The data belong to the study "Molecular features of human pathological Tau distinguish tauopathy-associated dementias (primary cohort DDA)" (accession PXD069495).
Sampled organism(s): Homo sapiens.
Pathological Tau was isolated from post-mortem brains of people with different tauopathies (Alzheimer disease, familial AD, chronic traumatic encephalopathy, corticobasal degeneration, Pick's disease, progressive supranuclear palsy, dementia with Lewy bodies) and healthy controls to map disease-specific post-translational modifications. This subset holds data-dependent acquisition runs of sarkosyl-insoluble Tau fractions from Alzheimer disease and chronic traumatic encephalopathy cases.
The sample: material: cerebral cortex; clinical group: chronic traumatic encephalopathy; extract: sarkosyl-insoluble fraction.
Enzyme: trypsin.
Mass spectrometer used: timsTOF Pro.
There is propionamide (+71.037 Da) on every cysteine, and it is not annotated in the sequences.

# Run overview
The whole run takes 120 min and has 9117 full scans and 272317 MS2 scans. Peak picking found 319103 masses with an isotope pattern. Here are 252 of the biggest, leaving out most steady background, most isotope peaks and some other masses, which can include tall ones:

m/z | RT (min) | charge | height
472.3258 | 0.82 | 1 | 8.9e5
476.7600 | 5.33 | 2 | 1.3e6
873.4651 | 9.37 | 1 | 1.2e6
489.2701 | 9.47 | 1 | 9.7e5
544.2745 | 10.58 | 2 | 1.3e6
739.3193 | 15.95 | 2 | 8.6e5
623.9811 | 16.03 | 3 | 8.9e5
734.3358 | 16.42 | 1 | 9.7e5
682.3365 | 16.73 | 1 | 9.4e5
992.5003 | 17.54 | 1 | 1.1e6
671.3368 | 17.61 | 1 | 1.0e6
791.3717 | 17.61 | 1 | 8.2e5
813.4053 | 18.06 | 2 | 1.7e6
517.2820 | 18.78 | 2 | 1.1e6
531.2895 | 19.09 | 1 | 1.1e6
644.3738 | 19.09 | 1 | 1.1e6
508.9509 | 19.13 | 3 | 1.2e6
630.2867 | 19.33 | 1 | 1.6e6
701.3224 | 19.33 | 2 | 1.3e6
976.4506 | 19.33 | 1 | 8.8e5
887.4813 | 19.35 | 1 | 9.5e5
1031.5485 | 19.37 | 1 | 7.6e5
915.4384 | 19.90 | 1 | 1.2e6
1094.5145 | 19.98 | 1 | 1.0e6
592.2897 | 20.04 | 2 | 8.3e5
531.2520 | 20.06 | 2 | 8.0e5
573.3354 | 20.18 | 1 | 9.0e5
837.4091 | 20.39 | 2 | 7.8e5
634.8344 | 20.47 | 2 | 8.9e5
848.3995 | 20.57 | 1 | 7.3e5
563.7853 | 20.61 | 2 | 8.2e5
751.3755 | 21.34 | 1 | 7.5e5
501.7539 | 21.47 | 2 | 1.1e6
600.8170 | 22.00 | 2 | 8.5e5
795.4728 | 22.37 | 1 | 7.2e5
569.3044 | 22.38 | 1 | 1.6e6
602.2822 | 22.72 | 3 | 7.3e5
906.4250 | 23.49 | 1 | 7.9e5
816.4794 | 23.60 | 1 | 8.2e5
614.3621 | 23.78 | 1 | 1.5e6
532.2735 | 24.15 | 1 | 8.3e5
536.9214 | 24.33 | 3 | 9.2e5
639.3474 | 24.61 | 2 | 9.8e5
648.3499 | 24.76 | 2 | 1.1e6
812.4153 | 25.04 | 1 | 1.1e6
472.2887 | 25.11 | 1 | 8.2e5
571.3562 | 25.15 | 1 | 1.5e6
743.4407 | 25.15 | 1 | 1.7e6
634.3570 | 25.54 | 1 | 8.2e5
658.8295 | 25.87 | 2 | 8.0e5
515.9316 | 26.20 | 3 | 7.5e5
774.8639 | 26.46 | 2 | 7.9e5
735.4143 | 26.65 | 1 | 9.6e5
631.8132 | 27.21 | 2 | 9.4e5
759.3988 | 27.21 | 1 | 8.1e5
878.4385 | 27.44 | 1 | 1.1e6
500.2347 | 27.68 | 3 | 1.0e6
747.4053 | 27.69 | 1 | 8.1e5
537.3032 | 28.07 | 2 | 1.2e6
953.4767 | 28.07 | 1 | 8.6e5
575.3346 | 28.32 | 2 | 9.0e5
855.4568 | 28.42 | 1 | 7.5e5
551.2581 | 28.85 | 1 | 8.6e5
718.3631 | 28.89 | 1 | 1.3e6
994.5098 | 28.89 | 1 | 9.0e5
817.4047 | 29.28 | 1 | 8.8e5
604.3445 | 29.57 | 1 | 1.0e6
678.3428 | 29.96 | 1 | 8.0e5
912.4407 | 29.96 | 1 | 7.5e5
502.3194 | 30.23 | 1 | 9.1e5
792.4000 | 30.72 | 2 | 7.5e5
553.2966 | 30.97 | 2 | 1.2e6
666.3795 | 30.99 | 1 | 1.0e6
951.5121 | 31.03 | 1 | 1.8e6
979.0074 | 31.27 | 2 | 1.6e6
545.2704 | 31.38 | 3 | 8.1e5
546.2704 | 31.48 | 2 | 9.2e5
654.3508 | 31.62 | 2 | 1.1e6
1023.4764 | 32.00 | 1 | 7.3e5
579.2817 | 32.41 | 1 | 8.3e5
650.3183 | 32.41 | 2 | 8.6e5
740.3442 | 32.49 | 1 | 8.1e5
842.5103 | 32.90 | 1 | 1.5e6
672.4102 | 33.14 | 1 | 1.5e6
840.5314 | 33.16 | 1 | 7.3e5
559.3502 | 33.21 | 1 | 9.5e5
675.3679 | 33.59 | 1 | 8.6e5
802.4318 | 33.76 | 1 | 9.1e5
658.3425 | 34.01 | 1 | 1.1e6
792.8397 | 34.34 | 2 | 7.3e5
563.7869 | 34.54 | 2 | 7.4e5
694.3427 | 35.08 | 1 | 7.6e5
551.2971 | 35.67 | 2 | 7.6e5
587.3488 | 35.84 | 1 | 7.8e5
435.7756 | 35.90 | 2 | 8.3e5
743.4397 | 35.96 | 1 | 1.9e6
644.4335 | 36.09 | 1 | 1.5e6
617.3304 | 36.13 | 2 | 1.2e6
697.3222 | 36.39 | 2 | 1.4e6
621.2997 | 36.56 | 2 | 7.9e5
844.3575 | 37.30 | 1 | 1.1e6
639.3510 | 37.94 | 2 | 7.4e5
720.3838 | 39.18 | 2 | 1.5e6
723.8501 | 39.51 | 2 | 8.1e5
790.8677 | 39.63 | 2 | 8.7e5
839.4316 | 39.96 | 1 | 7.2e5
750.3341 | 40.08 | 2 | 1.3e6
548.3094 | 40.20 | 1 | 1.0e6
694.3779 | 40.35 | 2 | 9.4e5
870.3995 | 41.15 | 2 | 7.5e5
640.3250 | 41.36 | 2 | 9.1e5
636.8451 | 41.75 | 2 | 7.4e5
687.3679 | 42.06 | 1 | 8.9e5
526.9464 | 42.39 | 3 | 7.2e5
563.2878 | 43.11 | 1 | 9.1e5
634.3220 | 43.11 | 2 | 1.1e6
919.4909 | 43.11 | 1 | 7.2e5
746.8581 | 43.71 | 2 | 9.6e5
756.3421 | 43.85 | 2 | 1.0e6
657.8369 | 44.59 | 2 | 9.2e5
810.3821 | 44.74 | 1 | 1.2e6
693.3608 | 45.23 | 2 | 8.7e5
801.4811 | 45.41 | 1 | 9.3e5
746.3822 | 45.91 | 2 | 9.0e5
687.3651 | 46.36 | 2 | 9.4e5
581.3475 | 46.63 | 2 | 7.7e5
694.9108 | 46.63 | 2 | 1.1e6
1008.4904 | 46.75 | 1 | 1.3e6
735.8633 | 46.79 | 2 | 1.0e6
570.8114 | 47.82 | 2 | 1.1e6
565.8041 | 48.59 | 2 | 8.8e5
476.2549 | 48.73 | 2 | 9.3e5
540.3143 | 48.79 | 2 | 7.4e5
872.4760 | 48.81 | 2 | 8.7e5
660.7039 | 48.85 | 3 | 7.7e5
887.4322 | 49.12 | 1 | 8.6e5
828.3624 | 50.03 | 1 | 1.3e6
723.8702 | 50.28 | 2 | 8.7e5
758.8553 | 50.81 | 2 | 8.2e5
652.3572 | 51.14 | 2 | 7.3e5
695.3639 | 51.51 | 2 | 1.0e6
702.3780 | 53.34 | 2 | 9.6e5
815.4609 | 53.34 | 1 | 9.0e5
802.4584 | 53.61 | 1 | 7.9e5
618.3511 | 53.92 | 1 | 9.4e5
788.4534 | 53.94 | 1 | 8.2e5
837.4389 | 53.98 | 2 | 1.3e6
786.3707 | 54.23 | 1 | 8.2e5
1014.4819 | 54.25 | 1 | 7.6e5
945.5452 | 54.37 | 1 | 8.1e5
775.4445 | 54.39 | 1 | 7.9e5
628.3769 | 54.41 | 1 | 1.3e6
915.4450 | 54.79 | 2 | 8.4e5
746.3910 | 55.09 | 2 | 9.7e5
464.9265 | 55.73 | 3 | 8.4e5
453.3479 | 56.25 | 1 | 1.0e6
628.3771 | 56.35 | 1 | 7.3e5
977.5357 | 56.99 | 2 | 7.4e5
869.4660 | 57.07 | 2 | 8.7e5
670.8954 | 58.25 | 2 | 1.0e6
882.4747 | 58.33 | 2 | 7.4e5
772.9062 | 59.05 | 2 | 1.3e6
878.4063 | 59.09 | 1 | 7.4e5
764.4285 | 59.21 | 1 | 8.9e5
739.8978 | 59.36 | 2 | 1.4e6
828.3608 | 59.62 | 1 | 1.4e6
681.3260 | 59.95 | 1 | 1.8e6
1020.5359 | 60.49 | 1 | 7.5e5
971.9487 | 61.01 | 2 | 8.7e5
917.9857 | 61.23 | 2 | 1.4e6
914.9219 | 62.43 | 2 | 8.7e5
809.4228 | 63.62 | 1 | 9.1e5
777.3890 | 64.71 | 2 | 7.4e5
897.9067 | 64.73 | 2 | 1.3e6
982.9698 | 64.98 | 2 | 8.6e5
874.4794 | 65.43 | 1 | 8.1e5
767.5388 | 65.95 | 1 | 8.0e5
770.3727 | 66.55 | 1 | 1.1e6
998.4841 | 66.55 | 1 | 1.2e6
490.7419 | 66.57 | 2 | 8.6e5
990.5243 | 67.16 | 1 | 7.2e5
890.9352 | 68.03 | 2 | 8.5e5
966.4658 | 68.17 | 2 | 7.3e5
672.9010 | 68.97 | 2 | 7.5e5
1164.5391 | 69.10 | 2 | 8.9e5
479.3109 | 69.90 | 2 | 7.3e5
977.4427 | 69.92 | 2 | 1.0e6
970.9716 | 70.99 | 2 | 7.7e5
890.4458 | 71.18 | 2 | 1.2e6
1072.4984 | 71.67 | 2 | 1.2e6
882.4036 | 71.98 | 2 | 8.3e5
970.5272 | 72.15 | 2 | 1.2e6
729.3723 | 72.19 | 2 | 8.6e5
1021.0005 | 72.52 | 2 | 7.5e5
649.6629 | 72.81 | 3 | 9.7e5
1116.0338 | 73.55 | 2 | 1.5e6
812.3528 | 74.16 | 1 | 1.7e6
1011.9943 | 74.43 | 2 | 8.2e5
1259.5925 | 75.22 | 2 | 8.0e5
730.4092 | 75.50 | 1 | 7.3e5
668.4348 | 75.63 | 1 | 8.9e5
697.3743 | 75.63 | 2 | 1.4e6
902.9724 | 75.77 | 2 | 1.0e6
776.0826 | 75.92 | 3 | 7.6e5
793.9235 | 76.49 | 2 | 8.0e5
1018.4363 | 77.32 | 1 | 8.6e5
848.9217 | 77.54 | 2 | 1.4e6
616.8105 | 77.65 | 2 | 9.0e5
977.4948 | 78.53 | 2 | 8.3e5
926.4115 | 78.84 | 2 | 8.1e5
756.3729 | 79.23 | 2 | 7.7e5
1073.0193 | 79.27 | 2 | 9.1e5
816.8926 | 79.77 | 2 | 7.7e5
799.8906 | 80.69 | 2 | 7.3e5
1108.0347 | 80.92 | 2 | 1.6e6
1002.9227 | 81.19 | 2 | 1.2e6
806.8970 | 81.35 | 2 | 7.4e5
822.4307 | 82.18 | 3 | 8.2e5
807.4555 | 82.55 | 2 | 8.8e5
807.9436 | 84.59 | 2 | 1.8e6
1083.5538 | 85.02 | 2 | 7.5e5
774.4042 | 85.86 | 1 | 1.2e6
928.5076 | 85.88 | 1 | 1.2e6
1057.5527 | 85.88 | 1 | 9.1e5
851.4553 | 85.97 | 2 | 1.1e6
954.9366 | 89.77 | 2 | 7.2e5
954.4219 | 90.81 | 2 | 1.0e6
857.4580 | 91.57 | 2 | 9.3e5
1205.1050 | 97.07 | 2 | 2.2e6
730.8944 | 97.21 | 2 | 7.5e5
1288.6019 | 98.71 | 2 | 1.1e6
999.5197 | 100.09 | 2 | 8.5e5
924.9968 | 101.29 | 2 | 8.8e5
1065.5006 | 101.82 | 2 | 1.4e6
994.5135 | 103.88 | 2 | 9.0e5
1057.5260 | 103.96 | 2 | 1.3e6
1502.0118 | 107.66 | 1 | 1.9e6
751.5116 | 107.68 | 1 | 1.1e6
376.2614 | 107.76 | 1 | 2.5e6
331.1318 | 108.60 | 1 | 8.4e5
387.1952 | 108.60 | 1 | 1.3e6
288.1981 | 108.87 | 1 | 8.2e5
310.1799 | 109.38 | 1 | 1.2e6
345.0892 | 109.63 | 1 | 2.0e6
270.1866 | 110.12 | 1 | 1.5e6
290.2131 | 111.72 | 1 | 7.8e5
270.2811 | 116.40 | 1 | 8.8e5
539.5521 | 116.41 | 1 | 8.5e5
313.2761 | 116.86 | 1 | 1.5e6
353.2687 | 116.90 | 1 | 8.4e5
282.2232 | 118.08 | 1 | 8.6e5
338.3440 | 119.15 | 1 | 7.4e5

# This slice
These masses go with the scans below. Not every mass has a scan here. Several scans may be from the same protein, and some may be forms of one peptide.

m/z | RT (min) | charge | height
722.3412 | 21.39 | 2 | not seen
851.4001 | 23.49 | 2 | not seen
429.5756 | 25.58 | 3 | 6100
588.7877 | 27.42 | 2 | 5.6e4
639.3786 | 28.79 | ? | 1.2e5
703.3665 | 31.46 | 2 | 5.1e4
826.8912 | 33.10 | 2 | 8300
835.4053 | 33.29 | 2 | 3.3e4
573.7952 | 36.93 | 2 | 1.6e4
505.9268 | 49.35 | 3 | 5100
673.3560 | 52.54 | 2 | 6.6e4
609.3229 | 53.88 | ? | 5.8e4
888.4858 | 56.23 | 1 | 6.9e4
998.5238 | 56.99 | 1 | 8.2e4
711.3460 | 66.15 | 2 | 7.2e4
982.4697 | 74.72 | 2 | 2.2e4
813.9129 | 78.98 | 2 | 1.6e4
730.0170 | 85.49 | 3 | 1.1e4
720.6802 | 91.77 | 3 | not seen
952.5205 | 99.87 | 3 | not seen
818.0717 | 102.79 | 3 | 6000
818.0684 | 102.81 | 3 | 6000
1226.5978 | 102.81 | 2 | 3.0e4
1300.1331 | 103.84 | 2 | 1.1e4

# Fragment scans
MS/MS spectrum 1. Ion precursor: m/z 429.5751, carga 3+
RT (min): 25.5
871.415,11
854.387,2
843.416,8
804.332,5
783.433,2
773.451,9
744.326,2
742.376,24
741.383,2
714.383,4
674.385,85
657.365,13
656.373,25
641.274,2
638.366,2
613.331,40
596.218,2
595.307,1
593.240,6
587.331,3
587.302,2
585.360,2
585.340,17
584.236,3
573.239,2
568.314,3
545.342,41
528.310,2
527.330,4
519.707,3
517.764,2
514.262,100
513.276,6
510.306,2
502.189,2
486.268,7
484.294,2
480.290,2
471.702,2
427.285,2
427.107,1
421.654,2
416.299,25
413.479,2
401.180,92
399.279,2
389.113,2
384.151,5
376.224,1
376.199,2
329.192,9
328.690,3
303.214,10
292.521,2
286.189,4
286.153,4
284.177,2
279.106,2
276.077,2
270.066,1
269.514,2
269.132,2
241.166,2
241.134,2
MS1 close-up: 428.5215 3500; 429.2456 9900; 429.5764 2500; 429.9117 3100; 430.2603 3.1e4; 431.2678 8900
Fragment matches: 303.214 [y2 +KR] | 416.299 [y3 +I] | 545.342 [y4 +E] | 674.385 [y5 +E] | 773.451 [y6 +V] | 286.153 [b2 +RE] | 401.180 [b3 +D] | 514.262 [b4 +L] | 613.331 [b5 +V] | 742.376 [b6 +E] | 871.415 [b7 +E] | 286.189 [y2-NH3] | 527.330 [y4-H2O] | 528.310 [y4-NH3] | 656.373 [y5-H2O] | 657.365 [y5-NH3] | 328.690 [y5-H2O^2] | 384.151 [b3-NH3] | 854.387 [b7-NH3] | 486.268 [a4] | 585.340 [a5] | 714.383 [a6] | 843.416 [a7]
Peptide call: REDLVEEIKR
Match probability: 0.99

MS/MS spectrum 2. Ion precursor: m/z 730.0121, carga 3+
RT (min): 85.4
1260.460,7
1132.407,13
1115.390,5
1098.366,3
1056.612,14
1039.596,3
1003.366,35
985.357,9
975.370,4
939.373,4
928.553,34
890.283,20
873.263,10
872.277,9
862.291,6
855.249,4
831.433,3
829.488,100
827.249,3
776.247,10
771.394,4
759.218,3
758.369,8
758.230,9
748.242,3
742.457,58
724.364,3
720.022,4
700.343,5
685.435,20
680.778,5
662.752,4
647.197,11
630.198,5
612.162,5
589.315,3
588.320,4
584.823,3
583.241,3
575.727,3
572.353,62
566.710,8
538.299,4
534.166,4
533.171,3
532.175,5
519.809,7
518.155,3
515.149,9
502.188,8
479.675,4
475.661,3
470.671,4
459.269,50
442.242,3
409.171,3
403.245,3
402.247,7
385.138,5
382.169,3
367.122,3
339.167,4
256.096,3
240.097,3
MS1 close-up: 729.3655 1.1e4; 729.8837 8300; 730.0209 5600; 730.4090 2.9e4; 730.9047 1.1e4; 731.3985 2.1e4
Fragment matches: 402.247 [y3 +NLR] | 459.269 [y4 +G] | 572.353 [y5 +I] | 685.435 [y6 +I] | 742.457 [y7 +G] | 829.488 [y8 +S] | 928.553 [y9 +V] | 1056.612 [y10 +Q] | 532.175 [b4] | 647.197 [b5 +D] | 776.247 [b6 +E] | 890.283 [b7 +N] | 1003.366 [b8 +L] | 1132.407 [b9 +E] | 1260.460 [b10 +Q] | 442.242 [y4-NH3] | 1039.596 [y10-NH3] | 519.809 [y10-H2O^2] | 584.823 [y11-NH3^2] | 515.149 [b4-NH3] | 758.230 [b6-H2O] | 759.218 [b6-NH3] | 872.277 [b7-H2O] | 873.263 [b7-NH3] | 985.357 [b8-H2O] | 1115.390 [b9-NH3] | 748.242 [a6] | 862.291 [a7] | 975.370 [a8]
Peptide call: [Formyl]-ENEMDENLEQVSGIIGNLR
Match probability: 0.60

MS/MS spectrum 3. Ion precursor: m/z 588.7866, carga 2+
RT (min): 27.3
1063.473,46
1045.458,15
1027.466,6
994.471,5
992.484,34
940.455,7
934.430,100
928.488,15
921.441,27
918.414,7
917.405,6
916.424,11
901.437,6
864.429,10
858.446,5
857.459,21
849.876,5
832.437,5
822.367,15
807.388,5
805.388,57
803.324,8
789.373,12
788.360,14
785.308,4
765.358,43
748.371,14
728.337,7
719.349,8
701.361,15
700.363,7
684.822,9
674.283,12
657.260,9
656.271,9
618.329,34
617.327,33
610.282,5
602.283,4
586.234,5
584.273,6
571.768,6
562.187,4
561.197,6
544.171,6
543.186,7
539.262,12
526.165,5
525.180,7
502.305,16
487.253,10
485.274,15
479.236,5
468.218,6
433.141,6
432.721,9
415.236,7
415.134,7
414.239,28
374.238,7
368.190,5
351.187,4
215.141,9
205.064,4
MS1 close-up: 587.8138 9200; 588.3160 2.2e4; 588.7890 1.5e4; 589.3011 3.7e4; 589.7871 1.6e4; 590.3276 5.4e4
Fragment matches: 374.238 [y3 +INK] | 617.327 [y5 +DQ] | 748.371 [y6 +M] | 805.388 [y7 +G] | 934.430 [y8 +E] | 1063.473 [y9 +E] | 803.324 [b7] | 485.274 [y4-NH3] | 788.360 [y7-NH3] | 917.405 [y8-NH3] | 1045.458 [y9-H2O] | 657.260 [b6-H2O] | 785.308 [b7-H2O] | 215.141 [a2] | 433.141 [internal EGMD] | 918.414 [y8-NH3 13C]
Peptide call: IEEGMDQINK
Match probability: 0.99

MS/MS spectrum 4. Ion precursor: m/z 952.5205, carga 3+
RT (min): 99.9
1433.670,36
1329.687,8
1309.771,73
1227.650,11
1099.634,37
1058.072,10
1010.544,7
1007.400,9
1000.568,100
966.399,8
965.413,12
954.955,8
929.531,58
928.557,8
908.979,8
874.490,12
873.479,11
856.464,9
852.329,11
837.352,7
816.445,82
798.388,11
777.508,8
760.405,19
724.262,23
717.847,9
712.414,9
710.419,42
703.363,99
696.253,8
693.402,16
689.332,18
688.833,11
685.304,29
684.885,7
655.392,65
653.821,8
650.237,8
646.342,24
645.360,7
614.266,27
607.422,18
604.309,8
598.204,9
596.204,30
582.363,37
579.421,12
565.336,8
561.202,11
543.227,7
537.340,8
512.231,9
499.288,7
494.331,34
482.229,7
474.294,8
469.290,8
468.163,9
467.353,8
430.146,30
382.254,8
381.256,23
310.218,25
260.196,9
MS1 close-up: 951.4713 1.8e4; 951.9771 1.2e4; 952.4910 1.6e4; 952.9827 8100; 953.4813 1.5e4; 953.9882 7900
Fragment matches: 260.196 [y2 +LK] | 646.342 [y5 +EQE] | 703.363 [y6 +G] | 816.445 [y7 +I] | 929.531 [y8 +I] | 1000.568 [y9 +A] | 1099.634 [y10 +V] | 1309.771 [y12 +PL] | 655.392 [y12^2] | 582.363 [b5] | 710.419 [b6 +Q] | 873.479 [b7 +Y] | 1433.670 [b12] | 499.288 [y4-H2O] | 565.336 [b5-NH3] | 856.464 [b7-NH3] | 494.331 [internal PLVAI] | 596.204 [internal YCEE]
Peptide call: LLNQLQYCEEAGIPLVAIIGEQELK
Match probability: 0.99

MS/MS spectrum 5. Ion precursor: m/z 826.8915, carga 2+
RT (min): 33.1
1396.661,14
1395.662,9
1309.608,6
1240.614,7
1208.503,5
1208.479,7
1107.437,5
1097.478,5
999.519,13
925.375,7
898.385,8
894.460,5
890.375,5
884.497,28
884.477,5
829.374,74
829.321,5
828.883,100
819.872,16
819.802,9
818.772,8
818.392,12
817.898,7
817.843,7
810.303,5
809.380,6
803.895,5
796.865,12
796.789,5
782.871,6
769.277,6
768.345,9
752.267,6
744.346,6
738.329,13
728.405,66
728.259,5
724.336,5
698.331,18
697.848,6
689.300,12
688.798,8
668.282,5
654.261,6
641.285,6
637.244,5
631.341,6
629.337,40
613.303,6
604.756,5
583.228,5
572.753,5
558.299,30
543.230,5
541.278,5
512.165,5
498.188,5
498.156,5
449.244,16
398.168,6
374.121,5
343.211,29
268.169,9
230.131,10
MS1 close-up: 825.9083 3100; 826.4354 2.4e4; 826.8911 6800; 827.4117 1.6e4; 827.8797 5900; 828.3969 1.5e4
Fragment matches: 343.211 [y3 +PAR] | 558.299 [y5 +SQ] | 629.337 [y6 +A] | 728.405 [y7 +V] | 884.497 [y9 +GV] | 999.519 [y10 +D] | 1395.662 [y14] | 698.331 [y14^2] | 543.230 [b5] | 654.261 [b6 +Q[Ammonia-loss]] | 925.375 [b9 +DGV] | 541.278 [y5-NH3] | 782.871 [y15-NH3^2] | 637.244 [b6-NH3] | 752.267 [b7-NH3] | 230.131 [a2] | 817.898 [p-H2O^2] | 1396.661 [y14 13C]
Peptide call: AWGNNQ[Ammonia-loss]DGVVASQPAR
Match probability: 0.30

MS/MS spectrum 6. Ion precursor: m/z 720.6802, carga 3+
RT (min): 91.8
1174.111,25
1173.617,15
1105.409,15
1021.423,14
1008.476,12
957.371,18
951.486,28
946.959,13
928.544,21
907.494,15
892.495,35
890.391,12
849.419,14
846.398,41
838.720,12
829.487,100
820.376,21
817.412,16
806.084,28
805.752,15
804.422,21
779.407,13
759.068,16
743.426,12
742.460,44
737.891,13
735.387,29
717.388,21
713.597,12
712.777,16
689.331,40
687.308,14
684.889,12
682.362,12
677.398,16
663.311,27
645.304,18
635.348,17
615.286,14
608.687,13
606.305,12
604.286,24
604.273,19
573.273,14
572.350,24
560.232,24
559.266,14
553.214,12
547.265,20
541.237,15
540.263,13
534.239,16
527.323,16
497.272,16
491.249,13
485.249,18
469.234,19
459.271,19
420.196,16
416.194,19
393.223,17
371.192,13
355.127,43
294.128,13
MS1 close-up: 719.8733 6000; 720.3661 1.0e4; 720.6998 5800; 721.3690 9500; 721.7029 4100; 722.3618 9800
Fragment matches: 459.271 [y4] | 572.350 [y5 +I] | 742.460 [y7 +GI] | 829.487 [y8 +S] | 928.544 [y9 +V] | 355.127 [b3-H2O] | 957.371 [b8-H2O] | 371.192 [internal LEQ]
Peptide call: ENEMDENLEQVSGIIGNLR
Match probability: 0.90

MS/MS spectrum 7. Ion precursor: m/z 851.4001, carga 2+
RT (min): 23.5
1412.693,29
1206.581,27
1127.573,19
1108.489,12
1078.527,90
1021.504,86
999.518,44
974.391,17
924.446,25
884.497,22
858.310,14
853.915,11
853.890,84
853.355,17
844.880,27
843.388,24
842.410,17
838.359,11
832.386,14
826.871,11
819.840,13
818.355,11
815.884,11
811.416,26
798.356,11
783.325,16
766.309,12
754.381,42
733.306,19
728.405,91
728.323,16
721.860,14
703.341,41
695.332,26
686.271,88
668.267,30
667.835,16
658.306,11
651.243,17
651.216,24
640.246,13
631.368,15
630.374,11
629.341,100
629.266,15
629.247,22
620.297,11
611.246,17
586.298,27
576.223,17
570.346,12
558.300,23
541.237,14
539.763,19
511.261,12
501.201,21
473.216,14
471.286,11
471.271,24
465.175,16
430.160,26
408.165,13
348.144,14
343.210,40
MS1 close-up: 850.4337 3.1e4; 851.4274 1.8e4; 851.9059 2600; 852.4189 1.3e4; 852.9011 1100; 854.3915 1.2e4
Fragment matches: 343.210 [y3 +PAR] | 471.271 [y4 +Q] | 558.300 [y5 +S] | 629.341 [y6 +A] | 728.405 [y7 +V] | 884.497 [y9 +GV] | 999.518 [y10 +D] | 1127.573 [y11 +Q] | 1412.693 [y14 +GNN] | 815.884 [y15^2 +W[Dioxidation]] | 974.391 [b9] | 858.310 [b8-NH3]
Peptide call: AW[Dioxidation]GNNQDGVVASQPAR
Match probability: 0.90

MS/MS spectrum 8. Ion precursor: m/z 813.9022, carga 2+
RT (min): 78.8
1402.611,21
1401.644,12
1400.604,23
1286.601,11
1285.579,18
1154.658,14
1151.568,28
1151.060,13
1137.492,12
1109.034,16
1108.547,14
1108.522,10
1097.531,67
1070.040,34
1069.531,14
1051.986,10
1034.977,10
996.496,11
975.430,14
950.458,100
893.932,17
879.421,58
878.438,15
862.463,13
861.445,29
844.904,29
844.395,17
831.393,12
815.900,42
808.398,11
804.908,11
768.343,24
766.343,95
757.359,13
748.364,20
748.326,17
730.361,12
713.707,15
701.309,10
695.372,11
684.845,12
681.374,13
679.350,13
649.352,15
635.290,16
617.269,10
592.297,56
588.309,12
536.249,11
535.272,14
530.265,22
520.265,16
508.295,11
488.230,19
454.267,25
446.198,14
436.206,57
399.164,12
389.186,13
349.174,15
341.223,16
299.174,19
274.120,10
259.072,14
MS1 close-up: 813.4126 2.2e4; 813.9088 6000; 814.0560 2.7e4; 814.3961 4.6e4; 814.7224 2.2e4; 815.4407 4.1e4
Fragment matches: 349.174 [y3 +DSK] | 436.206 [y4 +S] | 535.272 [y5 +V] | 592.297 [y6 +G] | 766.343 [y7 +C] | 879.421 [y8 +I] | 950.458 [y9 +A] | 1097.531 [y10 +F] | 1285.579 [y12 +GM] | 1400.604 [y13 +D] | 757.359 [y14^2 +L] | 530.265 [b5] | 748.364 [b7 +FA] | 861.445 [b8 +I] | 748.326 [y7-H2O] | 730.361 [b7-H2O]
Peptide call: ILDGMFAICGVSDSK
Match probability: 0.99

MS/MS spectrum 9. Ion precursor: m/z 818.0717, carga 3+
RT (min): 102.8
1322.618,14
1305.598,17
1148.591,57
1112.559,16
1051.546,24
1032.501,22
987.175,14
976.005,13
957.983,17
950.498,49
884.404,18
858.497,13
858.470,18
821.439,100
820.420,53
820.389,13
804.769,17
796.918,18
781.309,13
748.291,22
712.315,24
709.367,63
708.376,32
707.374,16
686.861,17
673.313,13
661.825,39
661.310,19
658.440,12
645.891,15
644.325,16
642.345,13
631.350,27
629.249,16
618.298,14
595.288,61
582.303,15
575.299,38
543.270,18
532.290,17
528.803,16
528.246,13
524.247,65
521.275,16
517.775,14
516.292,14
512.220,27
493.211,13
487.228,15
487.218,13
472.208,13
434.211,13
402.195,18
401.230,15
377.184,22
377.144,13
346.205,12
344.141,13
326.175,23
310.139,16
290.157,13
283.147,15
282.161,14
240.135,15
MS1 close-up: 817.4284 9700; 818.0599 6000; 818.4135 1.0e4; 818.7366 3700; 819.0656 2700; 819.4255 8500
Fragment matches: 377.184 [y3 +SDR] | 524.247 [y4 +F] | 595.288 [y5 +A] | 708.376 [y6 +I] | 821.439 [y7 +I] | 950.498 [y8 +E] | 1051.546 [y9 +T] | 1148.591 [y10 +P] | 1322.618 [y11 +C] | 661.825 [y11^2] | 521.275 [b4] | 884.404 [b7 +DFT] | 1305.598 [y11-NH3] | 618.298 [b5-H2O] | 1112.559 [b9-H2O] | 283.147 [a2]
Peptide call: FYPLDFTFVCPTEIIAFSDR
Match probability: 0.99

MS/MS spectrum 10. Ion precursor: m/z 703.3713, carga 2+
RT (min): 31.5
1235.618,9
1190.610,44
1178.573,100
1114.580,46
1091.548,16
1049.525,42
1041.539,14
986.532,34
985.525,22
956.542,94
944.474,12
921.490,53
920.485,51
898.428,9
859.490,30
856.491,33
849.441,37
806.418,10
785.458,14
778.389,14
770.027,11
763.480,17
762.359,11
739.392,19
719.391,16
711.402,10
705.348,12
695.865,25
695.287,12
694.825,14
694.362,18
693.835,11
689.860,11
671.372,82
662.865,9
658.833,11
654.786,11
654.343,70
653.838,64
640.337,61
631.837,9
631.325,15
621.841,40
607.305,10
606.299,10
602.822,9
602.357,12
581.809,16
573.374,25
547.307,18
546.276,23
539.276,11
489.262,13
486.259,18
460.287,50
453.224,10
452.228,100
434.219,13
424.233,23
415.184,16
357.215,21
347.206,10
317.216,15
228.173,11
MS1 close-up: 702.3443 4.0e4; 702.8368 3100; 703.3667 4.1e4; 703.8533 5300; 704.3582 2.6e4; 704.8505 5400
Fragment matches: 347.206 [y3 +TAR] | 460.287 [y4 +L] | 573.374 [y5 +I] | 849.441 [y7 +M[Oxidation]E] | 920.485 [y8 +A] | 1049.525 [y9 +E] | 1178.573 [y10 +E] | 653.838 [y11^2 +K] | 228.173 [b2 +VK] | 357.215 [b3 +E] | 486.259 [b4 +E] | 785.458 [y7-CH4SO] | 856.491 [y8-CH4SO] | 452.228 [y8-NH3^2] | 985.525 [y9-CH4SO] | 1114.580 [y10-CH4SO] | 621.841 [y11-CH4SO^2] | 539.276 [b5-H2O] | 1041.539 [b9-H2O] | 607.305 [b11-H2O^2] | 671.372 [p-CH4SO^2] | 694.362 [p-H2O^2] | 654.343 [y11^2 13C] | 921.490 [y8 13C]
Peptide call: VKEEAM[Oxidation]EILTAR
Match probability: 0.99

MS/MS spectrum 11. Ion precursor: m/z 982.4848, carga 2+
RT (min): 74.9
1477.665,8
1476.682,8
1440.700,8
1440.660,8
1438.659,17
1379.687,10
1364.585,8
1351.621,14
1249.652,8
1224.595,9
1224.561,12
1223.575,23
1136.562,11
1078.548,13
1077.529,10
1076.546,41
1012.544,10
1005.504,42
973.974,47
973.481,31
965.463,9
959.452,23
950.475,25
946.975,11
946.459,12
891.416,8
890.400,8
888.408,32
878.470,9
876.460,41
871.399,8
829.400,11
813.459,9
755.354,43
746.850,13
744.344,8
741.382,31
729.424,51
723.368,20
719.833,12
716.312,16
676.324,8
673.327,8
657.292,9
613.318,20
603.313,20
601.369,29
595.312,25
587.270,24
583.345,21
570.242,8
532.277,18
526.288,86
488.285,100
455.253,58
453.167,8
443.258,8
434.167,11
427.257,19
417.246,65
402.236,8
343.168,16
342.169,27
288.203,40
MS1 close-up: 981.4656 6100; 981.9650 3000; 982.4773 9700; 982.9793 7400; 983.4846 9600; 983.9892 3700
Fragment matches: 288.203 [y2 +LR] | 417.246 [y3 +E] | 488.285 [y4 +A] | 601.369 [y5 +L] | 729.424 [y6 +Q] | 876.460 [y7 +M[Oxidation]] | 1005.504 [y8 +E] | 1076.546 [y9 +A] | 443.258 [b4] | 888.408 [b8] | 959.452 [b9 +A] | 1476.682 [b13] | 1012.544 [y9-CH4SO] | 871.399 [b8-NH3] | 950.475 [p-CH4SO^2] | 973.481 [p-H2O^2] | 973.974 [p-NH3^2] | 427.257 [internal LAEL]
Peptide call: LTDLAS[Formyl]QMAEM[Oxidation]QLAELR
Match probability: 0.40
Alternatives: [Formyl]-LTDLASQMAEM[Oxidation]QLAELR - 0.10
Too few site-determining ions to place the modification firmly.

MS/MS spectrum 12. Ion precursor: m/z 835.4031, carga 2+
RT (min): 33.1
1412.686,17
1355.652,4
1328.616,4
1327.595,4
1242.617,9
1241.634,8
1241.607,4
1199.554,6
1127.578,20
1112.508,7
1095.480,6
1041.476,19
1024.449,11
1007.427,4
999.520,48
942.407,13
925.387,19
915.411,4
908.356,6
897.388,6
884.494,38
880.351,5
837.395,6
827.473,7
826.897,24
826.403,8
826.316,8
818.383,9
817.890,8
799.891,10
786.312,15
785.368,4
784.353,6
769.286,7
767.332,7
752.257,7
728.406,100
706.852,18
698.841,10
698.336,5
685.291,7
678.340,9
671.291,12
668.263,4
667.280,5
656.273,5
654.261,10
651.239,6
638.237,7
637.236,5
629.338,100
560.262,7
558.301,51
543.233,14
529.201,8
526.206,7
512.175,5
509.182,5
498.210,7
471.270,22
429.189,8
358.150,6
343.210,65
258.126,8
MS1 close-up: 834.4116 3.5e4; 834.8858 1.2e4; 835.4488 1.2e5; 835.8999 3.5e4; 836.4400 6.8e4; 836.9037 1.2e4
Compared with scan 7, this peptide measures about 31.99 Da lighter. The peaks in common include scan 7's y4, y5, y6, y7, y9, y10, y11 and y14. Moved by the same mass, divided by the ion's charge: that scan's b9 to 942.407, y15^2 to 799.891.
Fragment matches: 343.210 [y3 +PAR] | 471.270 [y4 +Q] | 558.301 [y5 +S] | 629.338 [y6 +A] | 728.406 [y7 +V] | 827.473 [y8 +V] | 884.494 [y9 +G] | 999.520 [y10 +D] | 1127.578 [y11 +Q] | 1241.634 [y12 +N] | 1355.652 [y13 +N] | 678.340 [y13^2] | 1412.686 [y14 +G] | 706.852 [y14^2] | 799.891 [y15^2 +W] | 258.126 [b2 +AW] | 429.189 [b4 +GN] | 543.233 [b5 +N] | 671.291 [b6 +Q] | 786.312 [b7 +D] | 942.407 [b9 +GV] | 1041.476 [b10 +V] | 1112.508 [b11 +A] | 1199.554 [b12 +S] | 1327.595 [b13 +Q] | 698.336 [y14-NH3^2] | 526.206 [b5-NH3] | 654.261 [b6-NH3] | 769.286 [b7-NH3] | 826.316 [b8-NH3] | 925.387 [b9-NH3] | 1024.449 [b10-NH3] | 1095.480 [b11-NH3] | 826.403 [p-H2O^2] | 826.897 [p-NH3^2] | 358.150 [internal WGN]
Peptide call: AWGNNQDGVVASQPAR
Match probability: 0.99

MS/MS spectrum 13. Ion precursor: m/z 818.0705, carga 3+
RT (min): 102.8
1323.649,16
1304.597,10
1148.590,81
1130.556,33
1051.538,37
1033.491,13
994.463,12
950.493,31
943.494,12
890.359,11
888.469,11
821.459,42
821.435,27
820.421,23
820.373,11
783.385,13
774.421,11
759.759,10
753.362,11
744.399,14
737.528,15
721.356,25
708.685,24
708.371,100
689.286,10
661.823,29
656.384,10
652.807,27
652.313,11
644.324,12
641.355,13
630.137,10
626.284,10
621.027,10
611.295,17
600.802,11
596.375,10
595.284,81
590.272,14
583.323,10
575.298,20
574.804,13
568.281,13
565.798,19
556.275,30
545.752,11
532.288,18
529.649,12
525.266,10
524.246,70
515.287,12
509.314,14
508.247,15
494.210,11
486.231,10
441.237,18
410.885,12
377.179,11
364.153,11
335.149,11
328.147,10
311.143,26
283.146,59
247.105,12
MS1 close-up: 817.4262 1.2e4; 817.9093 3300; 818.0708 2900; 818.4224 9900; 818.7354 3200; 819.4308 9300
Same precursor as scan 9 and at about the same time. The peaks in common include that scan's y3, y4, y5, y6, y8, y9, y10 and y11^2.
Fragment matches: 377.179 [y3 +SDR] | 524.246 [y4 +F] | 595.284 [y5 +A] | 708.371 [y6 +I] | 821.459 [y7 +I] | 950.493 [y8 +E] | 1051.538 [y9 +T] | 1148.590 [y10 +P] | 574.804 [y10^2] | 661.823 [y11^2 +C] | 311.143 [b2 +FY] | 783.385 [b6] | 1130.556 [b9 +TFV] | 1304.597 [b10 +C] | 565.798 [y10-H2O^2] | 652.807 [y11-H2O^2] | 283.146 [a2] | 364.153 [internal DFT] | 441.237 [internal PTEI] | 721.356 [internal PLDFTF]
Peptide call: FYPLDFTFVCPTEIIAFSDR
Match probability: 0.99

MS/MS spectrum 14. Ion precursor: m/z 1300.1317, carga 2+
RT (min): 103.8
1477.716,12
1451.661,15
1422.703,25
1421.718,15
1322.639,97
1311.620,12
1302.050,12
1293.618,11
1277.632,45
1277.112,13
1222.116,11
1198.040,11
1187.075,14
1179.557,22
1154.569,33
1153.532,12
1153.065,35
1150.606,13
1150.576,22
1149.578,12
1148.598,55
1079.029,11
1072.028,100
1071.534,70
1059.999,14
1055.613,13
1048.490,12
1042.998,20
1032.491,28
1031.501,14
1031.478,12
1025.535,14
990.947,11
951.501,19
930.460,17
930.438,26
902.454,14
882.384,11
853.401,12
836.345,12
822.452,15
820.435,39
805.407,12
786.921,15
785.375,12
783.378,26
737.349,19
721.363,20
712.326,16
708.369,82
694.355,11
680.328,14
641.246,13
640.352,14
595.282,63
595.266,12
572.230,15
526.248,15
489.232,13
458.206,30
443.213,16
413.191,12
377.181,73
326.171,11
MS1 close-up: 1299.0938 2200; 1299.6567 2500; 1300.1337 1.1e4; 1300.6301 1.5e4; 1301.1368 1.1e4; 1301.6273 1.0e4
Relative to scan 9, the neutral mass is about 147.06 Da heavier. The peaks in common include that scan's y3, y5, y6, y10 and y11. Shifted by that mass: that scan's b7 to 1031.478 (b8 here).
Fragment matches: 377.181 [y3 +SDR] | 595.282 [y5 +AF] | 708.369 [y6 +I] | 1148.598 [y10] | 1322.639 [y11 +C] | 1421.718 [y12 +V] | 1071.534 [y18^2] | 1153.065 [y19^2 +Y] | 458.206 [b3 +FFY] | 783.378 [b6 +PLD] | 930.438 [b7 +F] | 1031.478 [b8 +T] | 1277.632 [b10 +FV] | 1451.661 [b11 +C] | 326.171 [internal PLD] | 489.232 [internal YPLD] | 1072.028 [y18^2 13C]
Peptide call: FFYPLDFTFVCPTEIIAFSDR
Match probability: 0.99

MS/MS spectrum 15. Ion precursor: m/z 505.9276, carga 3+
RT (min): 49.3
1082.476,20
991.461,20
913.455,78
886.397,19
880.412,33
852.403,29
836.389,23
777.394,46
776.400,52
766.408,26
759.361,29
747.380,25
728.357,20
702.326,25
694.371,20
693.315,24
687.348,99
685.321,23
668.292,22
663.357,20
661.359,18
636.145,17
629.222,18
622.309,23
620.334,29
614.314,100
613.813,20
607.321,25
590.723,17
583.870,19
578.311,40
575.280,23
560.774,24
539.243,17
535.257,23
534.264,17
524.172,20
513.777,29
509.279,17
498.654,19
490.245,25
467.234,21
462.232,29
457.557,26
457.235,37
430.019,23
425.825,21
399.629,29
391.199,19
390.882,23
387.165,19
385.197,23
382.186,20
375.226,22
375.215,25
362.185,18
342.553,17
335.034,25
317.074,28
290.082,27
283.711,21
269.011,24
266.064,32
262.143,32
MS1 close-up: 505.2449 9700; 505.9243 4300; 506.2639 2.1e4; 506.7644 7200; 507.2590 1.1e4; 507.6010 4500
Fragment matches: 262.143 [y2 +DK] | 375.226 [y3 +I] | 776.400 [y6 +NCI] | 913.455 [y7 +H] | 457.235 [y7^2] | 513.777 [y8^2 +L] | 613.813 [y10^2 +AE] | 687.348 [y11^2 +F] | 685.321 [b12^2] | 759.361 [y6-NH3] | 836.389 [b8-H2O] | 539.243 [internal LHNC]
Peptide call: AAFAELHNCIIDK
Match probability: 0.99

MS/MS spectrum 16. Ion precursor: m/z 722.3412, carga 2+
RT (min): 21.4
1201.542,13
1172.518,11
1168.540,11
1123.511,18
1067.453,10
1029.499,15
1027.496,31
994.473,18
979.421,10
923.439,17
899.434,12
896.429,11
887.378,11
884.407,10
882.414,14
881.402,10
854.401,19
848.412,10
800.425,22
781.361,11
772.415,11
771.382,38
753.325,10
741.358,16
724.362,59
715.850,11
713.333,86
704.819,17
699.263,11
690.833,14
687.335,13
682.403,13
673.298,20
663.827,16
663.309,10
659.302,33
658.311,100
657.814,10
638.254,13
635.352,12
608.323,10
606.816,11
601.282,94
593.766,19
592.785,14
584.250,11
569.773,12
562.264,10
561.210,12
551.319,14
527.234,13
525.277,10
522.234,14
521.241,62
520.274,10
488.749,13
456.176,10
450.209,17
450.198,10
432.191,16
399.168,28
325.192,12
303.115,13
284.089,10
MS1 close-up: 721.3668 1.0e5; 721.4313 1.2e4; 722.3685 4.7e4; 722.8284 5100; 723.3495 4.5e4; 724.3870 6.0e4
Fragment matches: 450.198 [y3 +ECK] | 521.241 [y4 +A] | 658.311 [y5 +H] | 771.382 [y6 +I] | 899.434 [y7 +Q] | 1027.496 [y8 +Q] | 1201.542 [y9 +C] | 601.282 [y9^2] | 657.814 [y10^2 +L] | 673.298 [b5] | 923.439 [b7 +IH] | 994.473 [b8 +A] | 1123.511 [b9 +E] | 562.264 [b9^2] | 432.191 [y3-H2O] | 882.414 [y7-NH3] | 399.168 [b3-H2O] | 527.234 [b4-H2O] | 713.333 [p-H2O^2]
Peptide call: ELCQQIHAECK
Match probability: 0.99

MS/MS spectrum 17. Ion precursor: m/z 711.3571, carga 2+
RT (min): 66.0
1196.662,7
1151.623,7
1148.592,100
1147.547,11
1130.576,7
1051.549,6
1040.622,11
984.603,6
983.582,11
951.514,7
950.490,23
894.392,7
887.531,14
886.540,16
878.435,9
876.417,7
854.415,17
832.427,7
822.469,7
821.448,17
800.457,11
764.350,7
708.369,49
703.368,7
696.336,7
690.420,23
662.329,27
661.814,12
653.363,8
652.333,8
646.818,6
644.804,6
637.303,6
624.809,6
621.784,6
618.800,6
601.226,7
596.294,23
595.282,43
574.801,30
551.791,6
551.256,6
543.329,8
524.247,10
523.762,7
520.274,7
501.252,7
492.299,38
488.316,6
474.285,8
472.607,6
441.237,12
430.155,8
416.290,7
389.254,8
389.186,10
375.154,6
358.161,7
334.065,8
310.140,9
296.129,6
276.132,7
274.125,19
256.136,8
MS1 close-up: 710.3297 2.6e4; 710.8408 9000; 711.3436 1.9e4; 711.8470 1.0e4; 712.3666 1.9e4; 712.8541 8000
Relative to scan 13, the neutral mass is about 1030.49 Da lighter. The peaks in common include that scan's y5, y6, y7, y8, y9, y10, y10^2 and y11^2.
Fragment matches: 524.247 [y4] | 595.282 [y5 +A] | 708.369 [y6 +I] | 821.448 [y7 +I] | 950.490 [y8 +E] | 1051.549 [y9 +T] | 1148.592 [y10 +P] | 574.801 [y10^2] | 661.814 [y11^2 +C] | 274.125 [b2 +VC] | 1130.576 [y10-H2O] | 696.336 [b6-H2O] | 441.237 [internal PTEI]
Peptide call: VCPTEIIAFSDR
Match probability: 0.99

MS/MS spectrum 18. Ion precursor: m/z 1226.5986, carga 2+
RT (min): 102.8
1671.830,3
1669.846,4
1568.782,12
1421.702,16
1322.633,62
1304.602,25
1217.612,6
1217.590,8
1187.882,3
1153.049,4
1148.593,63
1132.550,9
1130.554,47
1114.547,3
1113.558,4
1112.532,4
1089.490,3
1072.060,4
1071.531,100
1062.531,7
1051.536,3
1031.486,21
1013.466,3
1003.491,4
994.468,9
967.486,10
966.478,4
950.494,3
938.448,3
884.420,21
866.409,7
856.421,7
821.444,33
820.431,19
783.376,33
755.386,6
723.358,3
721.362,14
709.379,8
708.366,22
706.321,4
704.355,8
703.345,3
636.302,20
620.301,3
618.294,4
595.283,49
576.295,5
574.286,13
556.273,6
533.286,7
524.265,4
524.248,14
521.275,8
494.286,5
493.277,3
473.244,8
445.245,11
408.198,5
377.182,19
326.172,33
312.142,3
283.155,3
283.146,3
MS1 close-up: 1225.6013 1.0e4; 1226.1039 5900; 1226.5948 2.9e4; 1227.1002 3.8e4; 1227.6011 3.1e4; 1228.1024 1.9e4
The same neutral mass as scan 13, in a different charge state and at about the same time. The peaks in common include scan 13's y3, y4, y5, y6, y7, y8, y9 and y10.
Fragment matches: 377.182 [y3 +SDR] | 524.248 [y4 +F] | 595.283 [y5 +A] | 708.366 [y6 +I] | 821.444 [y7 +I] | 950.494 [y8 +E] | 1051.536 [y9 +T] | 1148.593 [y10 +P] | 1322.633 [y11 +C] | 1421.702 [y12 +V] | 1568.782 [y13 +F] | 1669.846 [y14 +T] | 966.478 [y16^2 +DF] | 1071.531 [y18^2 +PL] | 1153.049 [y19^2 +Y] | 408.198 [b3 +FYP] | 521.275 [b4 +L] | 636.302 [b5 +D] | 783.376 [b6 +F] | 884.420 [b7 +T] | 1031.486 [b8 +F] | 1130.554 [b9 +V] | 1304.602 [b10 +C] | 1062.531 [y18-H2O^2] | 618.294 [b5-H2O] | 866.409 [b7-H2O] | 1013.466 [b8-H2O] | 1112.532 [b9-H2O] | 283.146 [a2] | 493.277 [a4] | 856.421 [a7] | 1003.491 [a8] | 1217.590 [p-H2O^2] | 326.172 [internal PLD] | 574.286 [internal PLDFT]
Peptide call: FYPLDFTFVCPTEIIAFSDR
Match probability: 0.99

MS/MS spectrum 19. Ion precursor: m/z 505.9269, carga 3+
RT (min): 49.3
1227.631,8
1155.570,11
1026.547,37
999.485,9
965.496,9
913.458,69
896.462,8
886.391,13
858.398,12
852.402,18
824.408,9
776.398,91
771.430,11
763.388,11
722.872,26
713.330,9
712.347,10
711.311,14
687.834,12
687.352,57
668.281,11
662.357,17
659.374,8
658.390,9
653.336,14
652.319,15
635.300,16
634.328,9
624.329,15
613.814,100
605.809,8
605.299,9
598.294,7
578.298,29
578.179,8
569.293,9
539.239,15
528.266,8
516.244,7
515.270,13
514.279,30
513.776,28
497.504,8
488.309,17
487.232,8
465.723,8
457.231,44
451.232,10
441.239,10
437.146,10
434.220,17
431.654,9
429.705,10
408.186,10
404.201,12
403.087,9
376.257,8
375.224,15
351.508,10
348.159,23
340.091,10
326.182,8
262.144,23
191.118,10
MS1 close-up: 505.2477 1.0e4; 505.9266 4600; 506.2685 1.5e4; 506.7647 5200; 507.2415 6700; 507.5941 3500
Same precursor as scan 15 and at about the same time. Shared peaks include scan 15's y2, y3, y6, y7, y7^2, y8^2, y10^2 and y11^2.
Fragment matches: 262.144 [y2 +DK] | 375.224 [y3 +I] | 488.309 [y4 +I] | 662.357 [y5 +C] | 776.398 [y6 +N] | 913.458 [y7 +H] | 457.231 [y7^2] | 1026.547 [y8 +L] | 513.776 [y8^2] | 1155.570 [y9 +E] | 578.298 [y9^2] | 613.814 [y10^2 +A] | 687.352 [y11^2 +F] | 722.872 [y12^2 +A] | 569.293 [y9-H2O^2] | 605.299 [y10-NH3^2] | 348.159 [internal FAE] | 451.232 [internal AELH] | 515.270 [internal NCII] | 539.239 [internal LHNC] | 514.279 [y8^2 13C]
Peptide call: AAFAELHNCIIDK
Match probability: 0.99

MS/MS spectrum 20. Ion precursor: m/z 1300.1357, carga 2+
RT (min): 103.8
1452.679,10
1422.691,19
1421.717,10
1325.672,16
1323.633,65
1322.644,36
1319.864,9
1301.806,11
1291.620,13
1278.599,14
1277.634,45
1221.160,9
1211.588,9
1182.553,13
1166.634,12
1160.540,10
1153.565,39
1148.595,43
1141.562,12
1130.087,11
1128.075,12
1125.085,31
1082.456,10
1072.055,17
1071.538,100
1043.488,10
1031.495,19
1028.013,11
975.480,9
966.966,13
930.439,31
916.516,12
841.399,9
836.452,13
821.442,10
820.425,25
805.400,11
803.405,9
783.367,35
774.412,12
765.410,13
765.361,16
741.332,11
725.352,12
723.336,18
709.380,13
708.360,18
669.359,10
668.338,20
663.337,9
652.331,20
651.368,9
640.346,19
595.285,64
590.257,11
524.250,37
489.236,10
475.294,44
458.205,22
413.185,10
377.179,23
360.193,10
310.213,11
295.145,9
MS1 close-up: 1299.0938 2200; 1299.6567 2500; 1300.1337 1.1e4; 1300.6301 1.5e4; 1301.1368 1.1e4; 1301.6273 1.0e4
Same precursor as scan 14 and at about the same time. Recurring here: that scan's b10, y3, y5, y6, y10, y11, y12 and y18^2.
Fragment matches: 377.179 [y3 +SDR] | 524.250 [y4 +F] | 595.285 [y5 +A] | 708.360 [y6 +I] | 821.442 [y7 +I] | 1148.595 [y10 +PTE] | 1322.644 [y11 +C] | 1421.717 [y12 +V] | 1071.538 [y18^2] | 295.145 [b2 +FF] | 458.205 [b3 +Y] | 668.338 [b5 +PL] | 783.367 [b6 +D] | 930.439 [b7 +F] | 1031.495 [b8 +T] | 1277.634 [b10 +FV] | 765.361 [b6-H2O] | 1160.540 [b9-H2O] | 1291.620 [p-NH3^2] | 489.236 [internal YPLD]
Peptide call: FFYPLDFTFVCPTEIIAFSDR
Match probability: 0.99

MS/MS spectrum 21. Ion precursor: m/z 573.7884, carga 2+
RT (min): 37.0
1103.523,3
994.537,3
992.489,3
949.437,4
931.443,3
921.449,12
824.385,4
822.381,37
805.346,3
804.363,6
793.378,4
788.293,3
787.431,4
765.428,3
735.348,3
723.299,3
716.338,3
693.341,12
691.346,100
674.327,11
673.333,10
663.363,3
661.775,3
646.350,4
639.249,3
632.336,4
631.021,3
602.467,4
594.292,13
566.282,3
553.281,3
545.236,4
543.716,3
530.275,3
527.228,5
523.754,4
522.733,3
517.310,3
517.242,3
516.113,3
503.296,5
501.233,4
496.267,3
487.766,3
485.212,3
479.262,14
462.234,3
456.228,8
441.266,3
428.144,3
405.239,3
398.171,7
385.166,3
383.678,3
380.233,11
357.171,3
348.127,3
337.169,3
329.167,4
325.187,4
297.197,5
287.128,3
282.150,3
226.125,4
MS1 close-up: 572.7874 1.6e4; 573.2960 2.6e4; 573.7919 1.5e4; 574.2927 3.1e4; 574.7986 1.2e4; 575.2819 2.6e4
Fragment matches: 479.262 [y4] | 594.292 [y5 +D] | 691.346 [y6 +P] | 822.381 [y7 +M] | 921.449 [y8 +V] | 992.489 [y9 +A] | 325.187 [b4] | 456.228 [b5 +M] | 553.281 [b6 +P] | 462.234 [y4-NH3] | 673.333 [y6-H2O] | 337.169 [y6-H2O^2] | 545.236 [internal PDGQF]
Peptide call: AT[Dehydrated]AVMPDGQFK
Match probability: 0.90

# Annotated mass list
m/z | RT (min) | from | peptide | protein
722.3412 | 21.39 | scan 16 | ELCQQIHAECK | DDX42
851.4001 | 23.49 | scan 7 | AW[Dioxidation]GNNQDGVVASQPAR | SNAP25
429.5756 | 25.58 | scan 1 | REDLVEEIKR | HARS1
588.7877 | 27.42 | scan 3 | IEEGMDQINK | SNAP25
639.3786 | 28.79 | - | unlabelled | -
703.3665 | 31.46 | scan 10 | VKEEAM[Oxidation]EILTAR | SPATS2L
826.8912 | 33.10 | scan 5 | AWGNNQ[Ammonia-loss]DGVVASQPAR (only a guess) | SNAP25, if the peptide is right
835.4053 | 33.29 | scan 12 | AWGNNQDGVVASQPAR | SNAP25
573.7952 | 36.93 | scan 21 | AT[Dehydrated]AVMPDGQFK | PRDX1
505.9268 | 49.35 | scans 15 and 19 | AAFAELHNCIIDK | SPATS2L
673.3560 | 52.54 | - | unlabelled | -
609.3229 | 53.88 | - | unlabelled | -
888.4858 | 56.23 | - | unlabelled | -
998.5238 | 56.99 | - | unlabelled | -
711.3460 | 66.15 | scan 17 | VCPTEIIAFSDR | PRDX1
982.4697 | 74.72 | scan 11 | LTDLAS[Formyl]QMAEM[Oxidation]QLAELR (only a guess) | SPATS2L, if the peptide is right
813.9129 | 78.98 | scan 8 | ILDGMFAICGVSDSK | HARS1
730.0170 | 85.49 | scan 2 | [Formyl]-ENEMDENLEQVSGIIGNLR (uncertain) | SNAP25, if the peptide is right
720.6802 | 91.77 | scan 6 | ENEMDENLEQVSGIIGNLR | SNAP25
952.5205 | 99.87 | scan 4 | LLNQLQYCEEAGIPLVAIIGEQELK | HARS1
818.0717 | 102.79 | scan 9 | FYPLDFTFVCPTEIIAFSDR | PRDX1
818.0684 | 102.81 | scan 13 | FYPLDFTFVCPTEIIAFSDR | PRDX1
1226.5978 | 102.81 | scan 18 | FYPLDFTFVCPTEIIAFSDR | PRDX1
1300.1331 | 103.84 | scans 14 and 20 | FFYPLDFTFVCPTEIIAFSDR | PRDX1

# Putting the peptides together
- Scans 1, 4 and 8: 3 peptides of Histidine--tRNA ligase, cytoplasmic (HARS1, P12081). These scans cover residues 216-230, 448-472 and 491-500 of its 509 residues.
- Scans 3, 6, 7 and 12: 3 peptides of Synaptosomal-associated protein 25 (SNAP25, P60880). These scans cover residues 60-69, 104-119 and 143-161 of its 206 residues. Scans 2 and 5 may belong here too.
- Scans 9, 13, 14, 17, 18, 20 and 21: 4 peptides of Peroxiredoxin-1 (PRDX1, Q06830). These scans cover residues 17-27 and 42-62 of its 199 residues.
- Scans 10, 15 and 19: 2 peptides of SPATS2-like protein (SPATS2L, Q9NUQ6). These scans cover residues 255-267 and 278-289 of its 558 residues. Scan 11 may belong here too.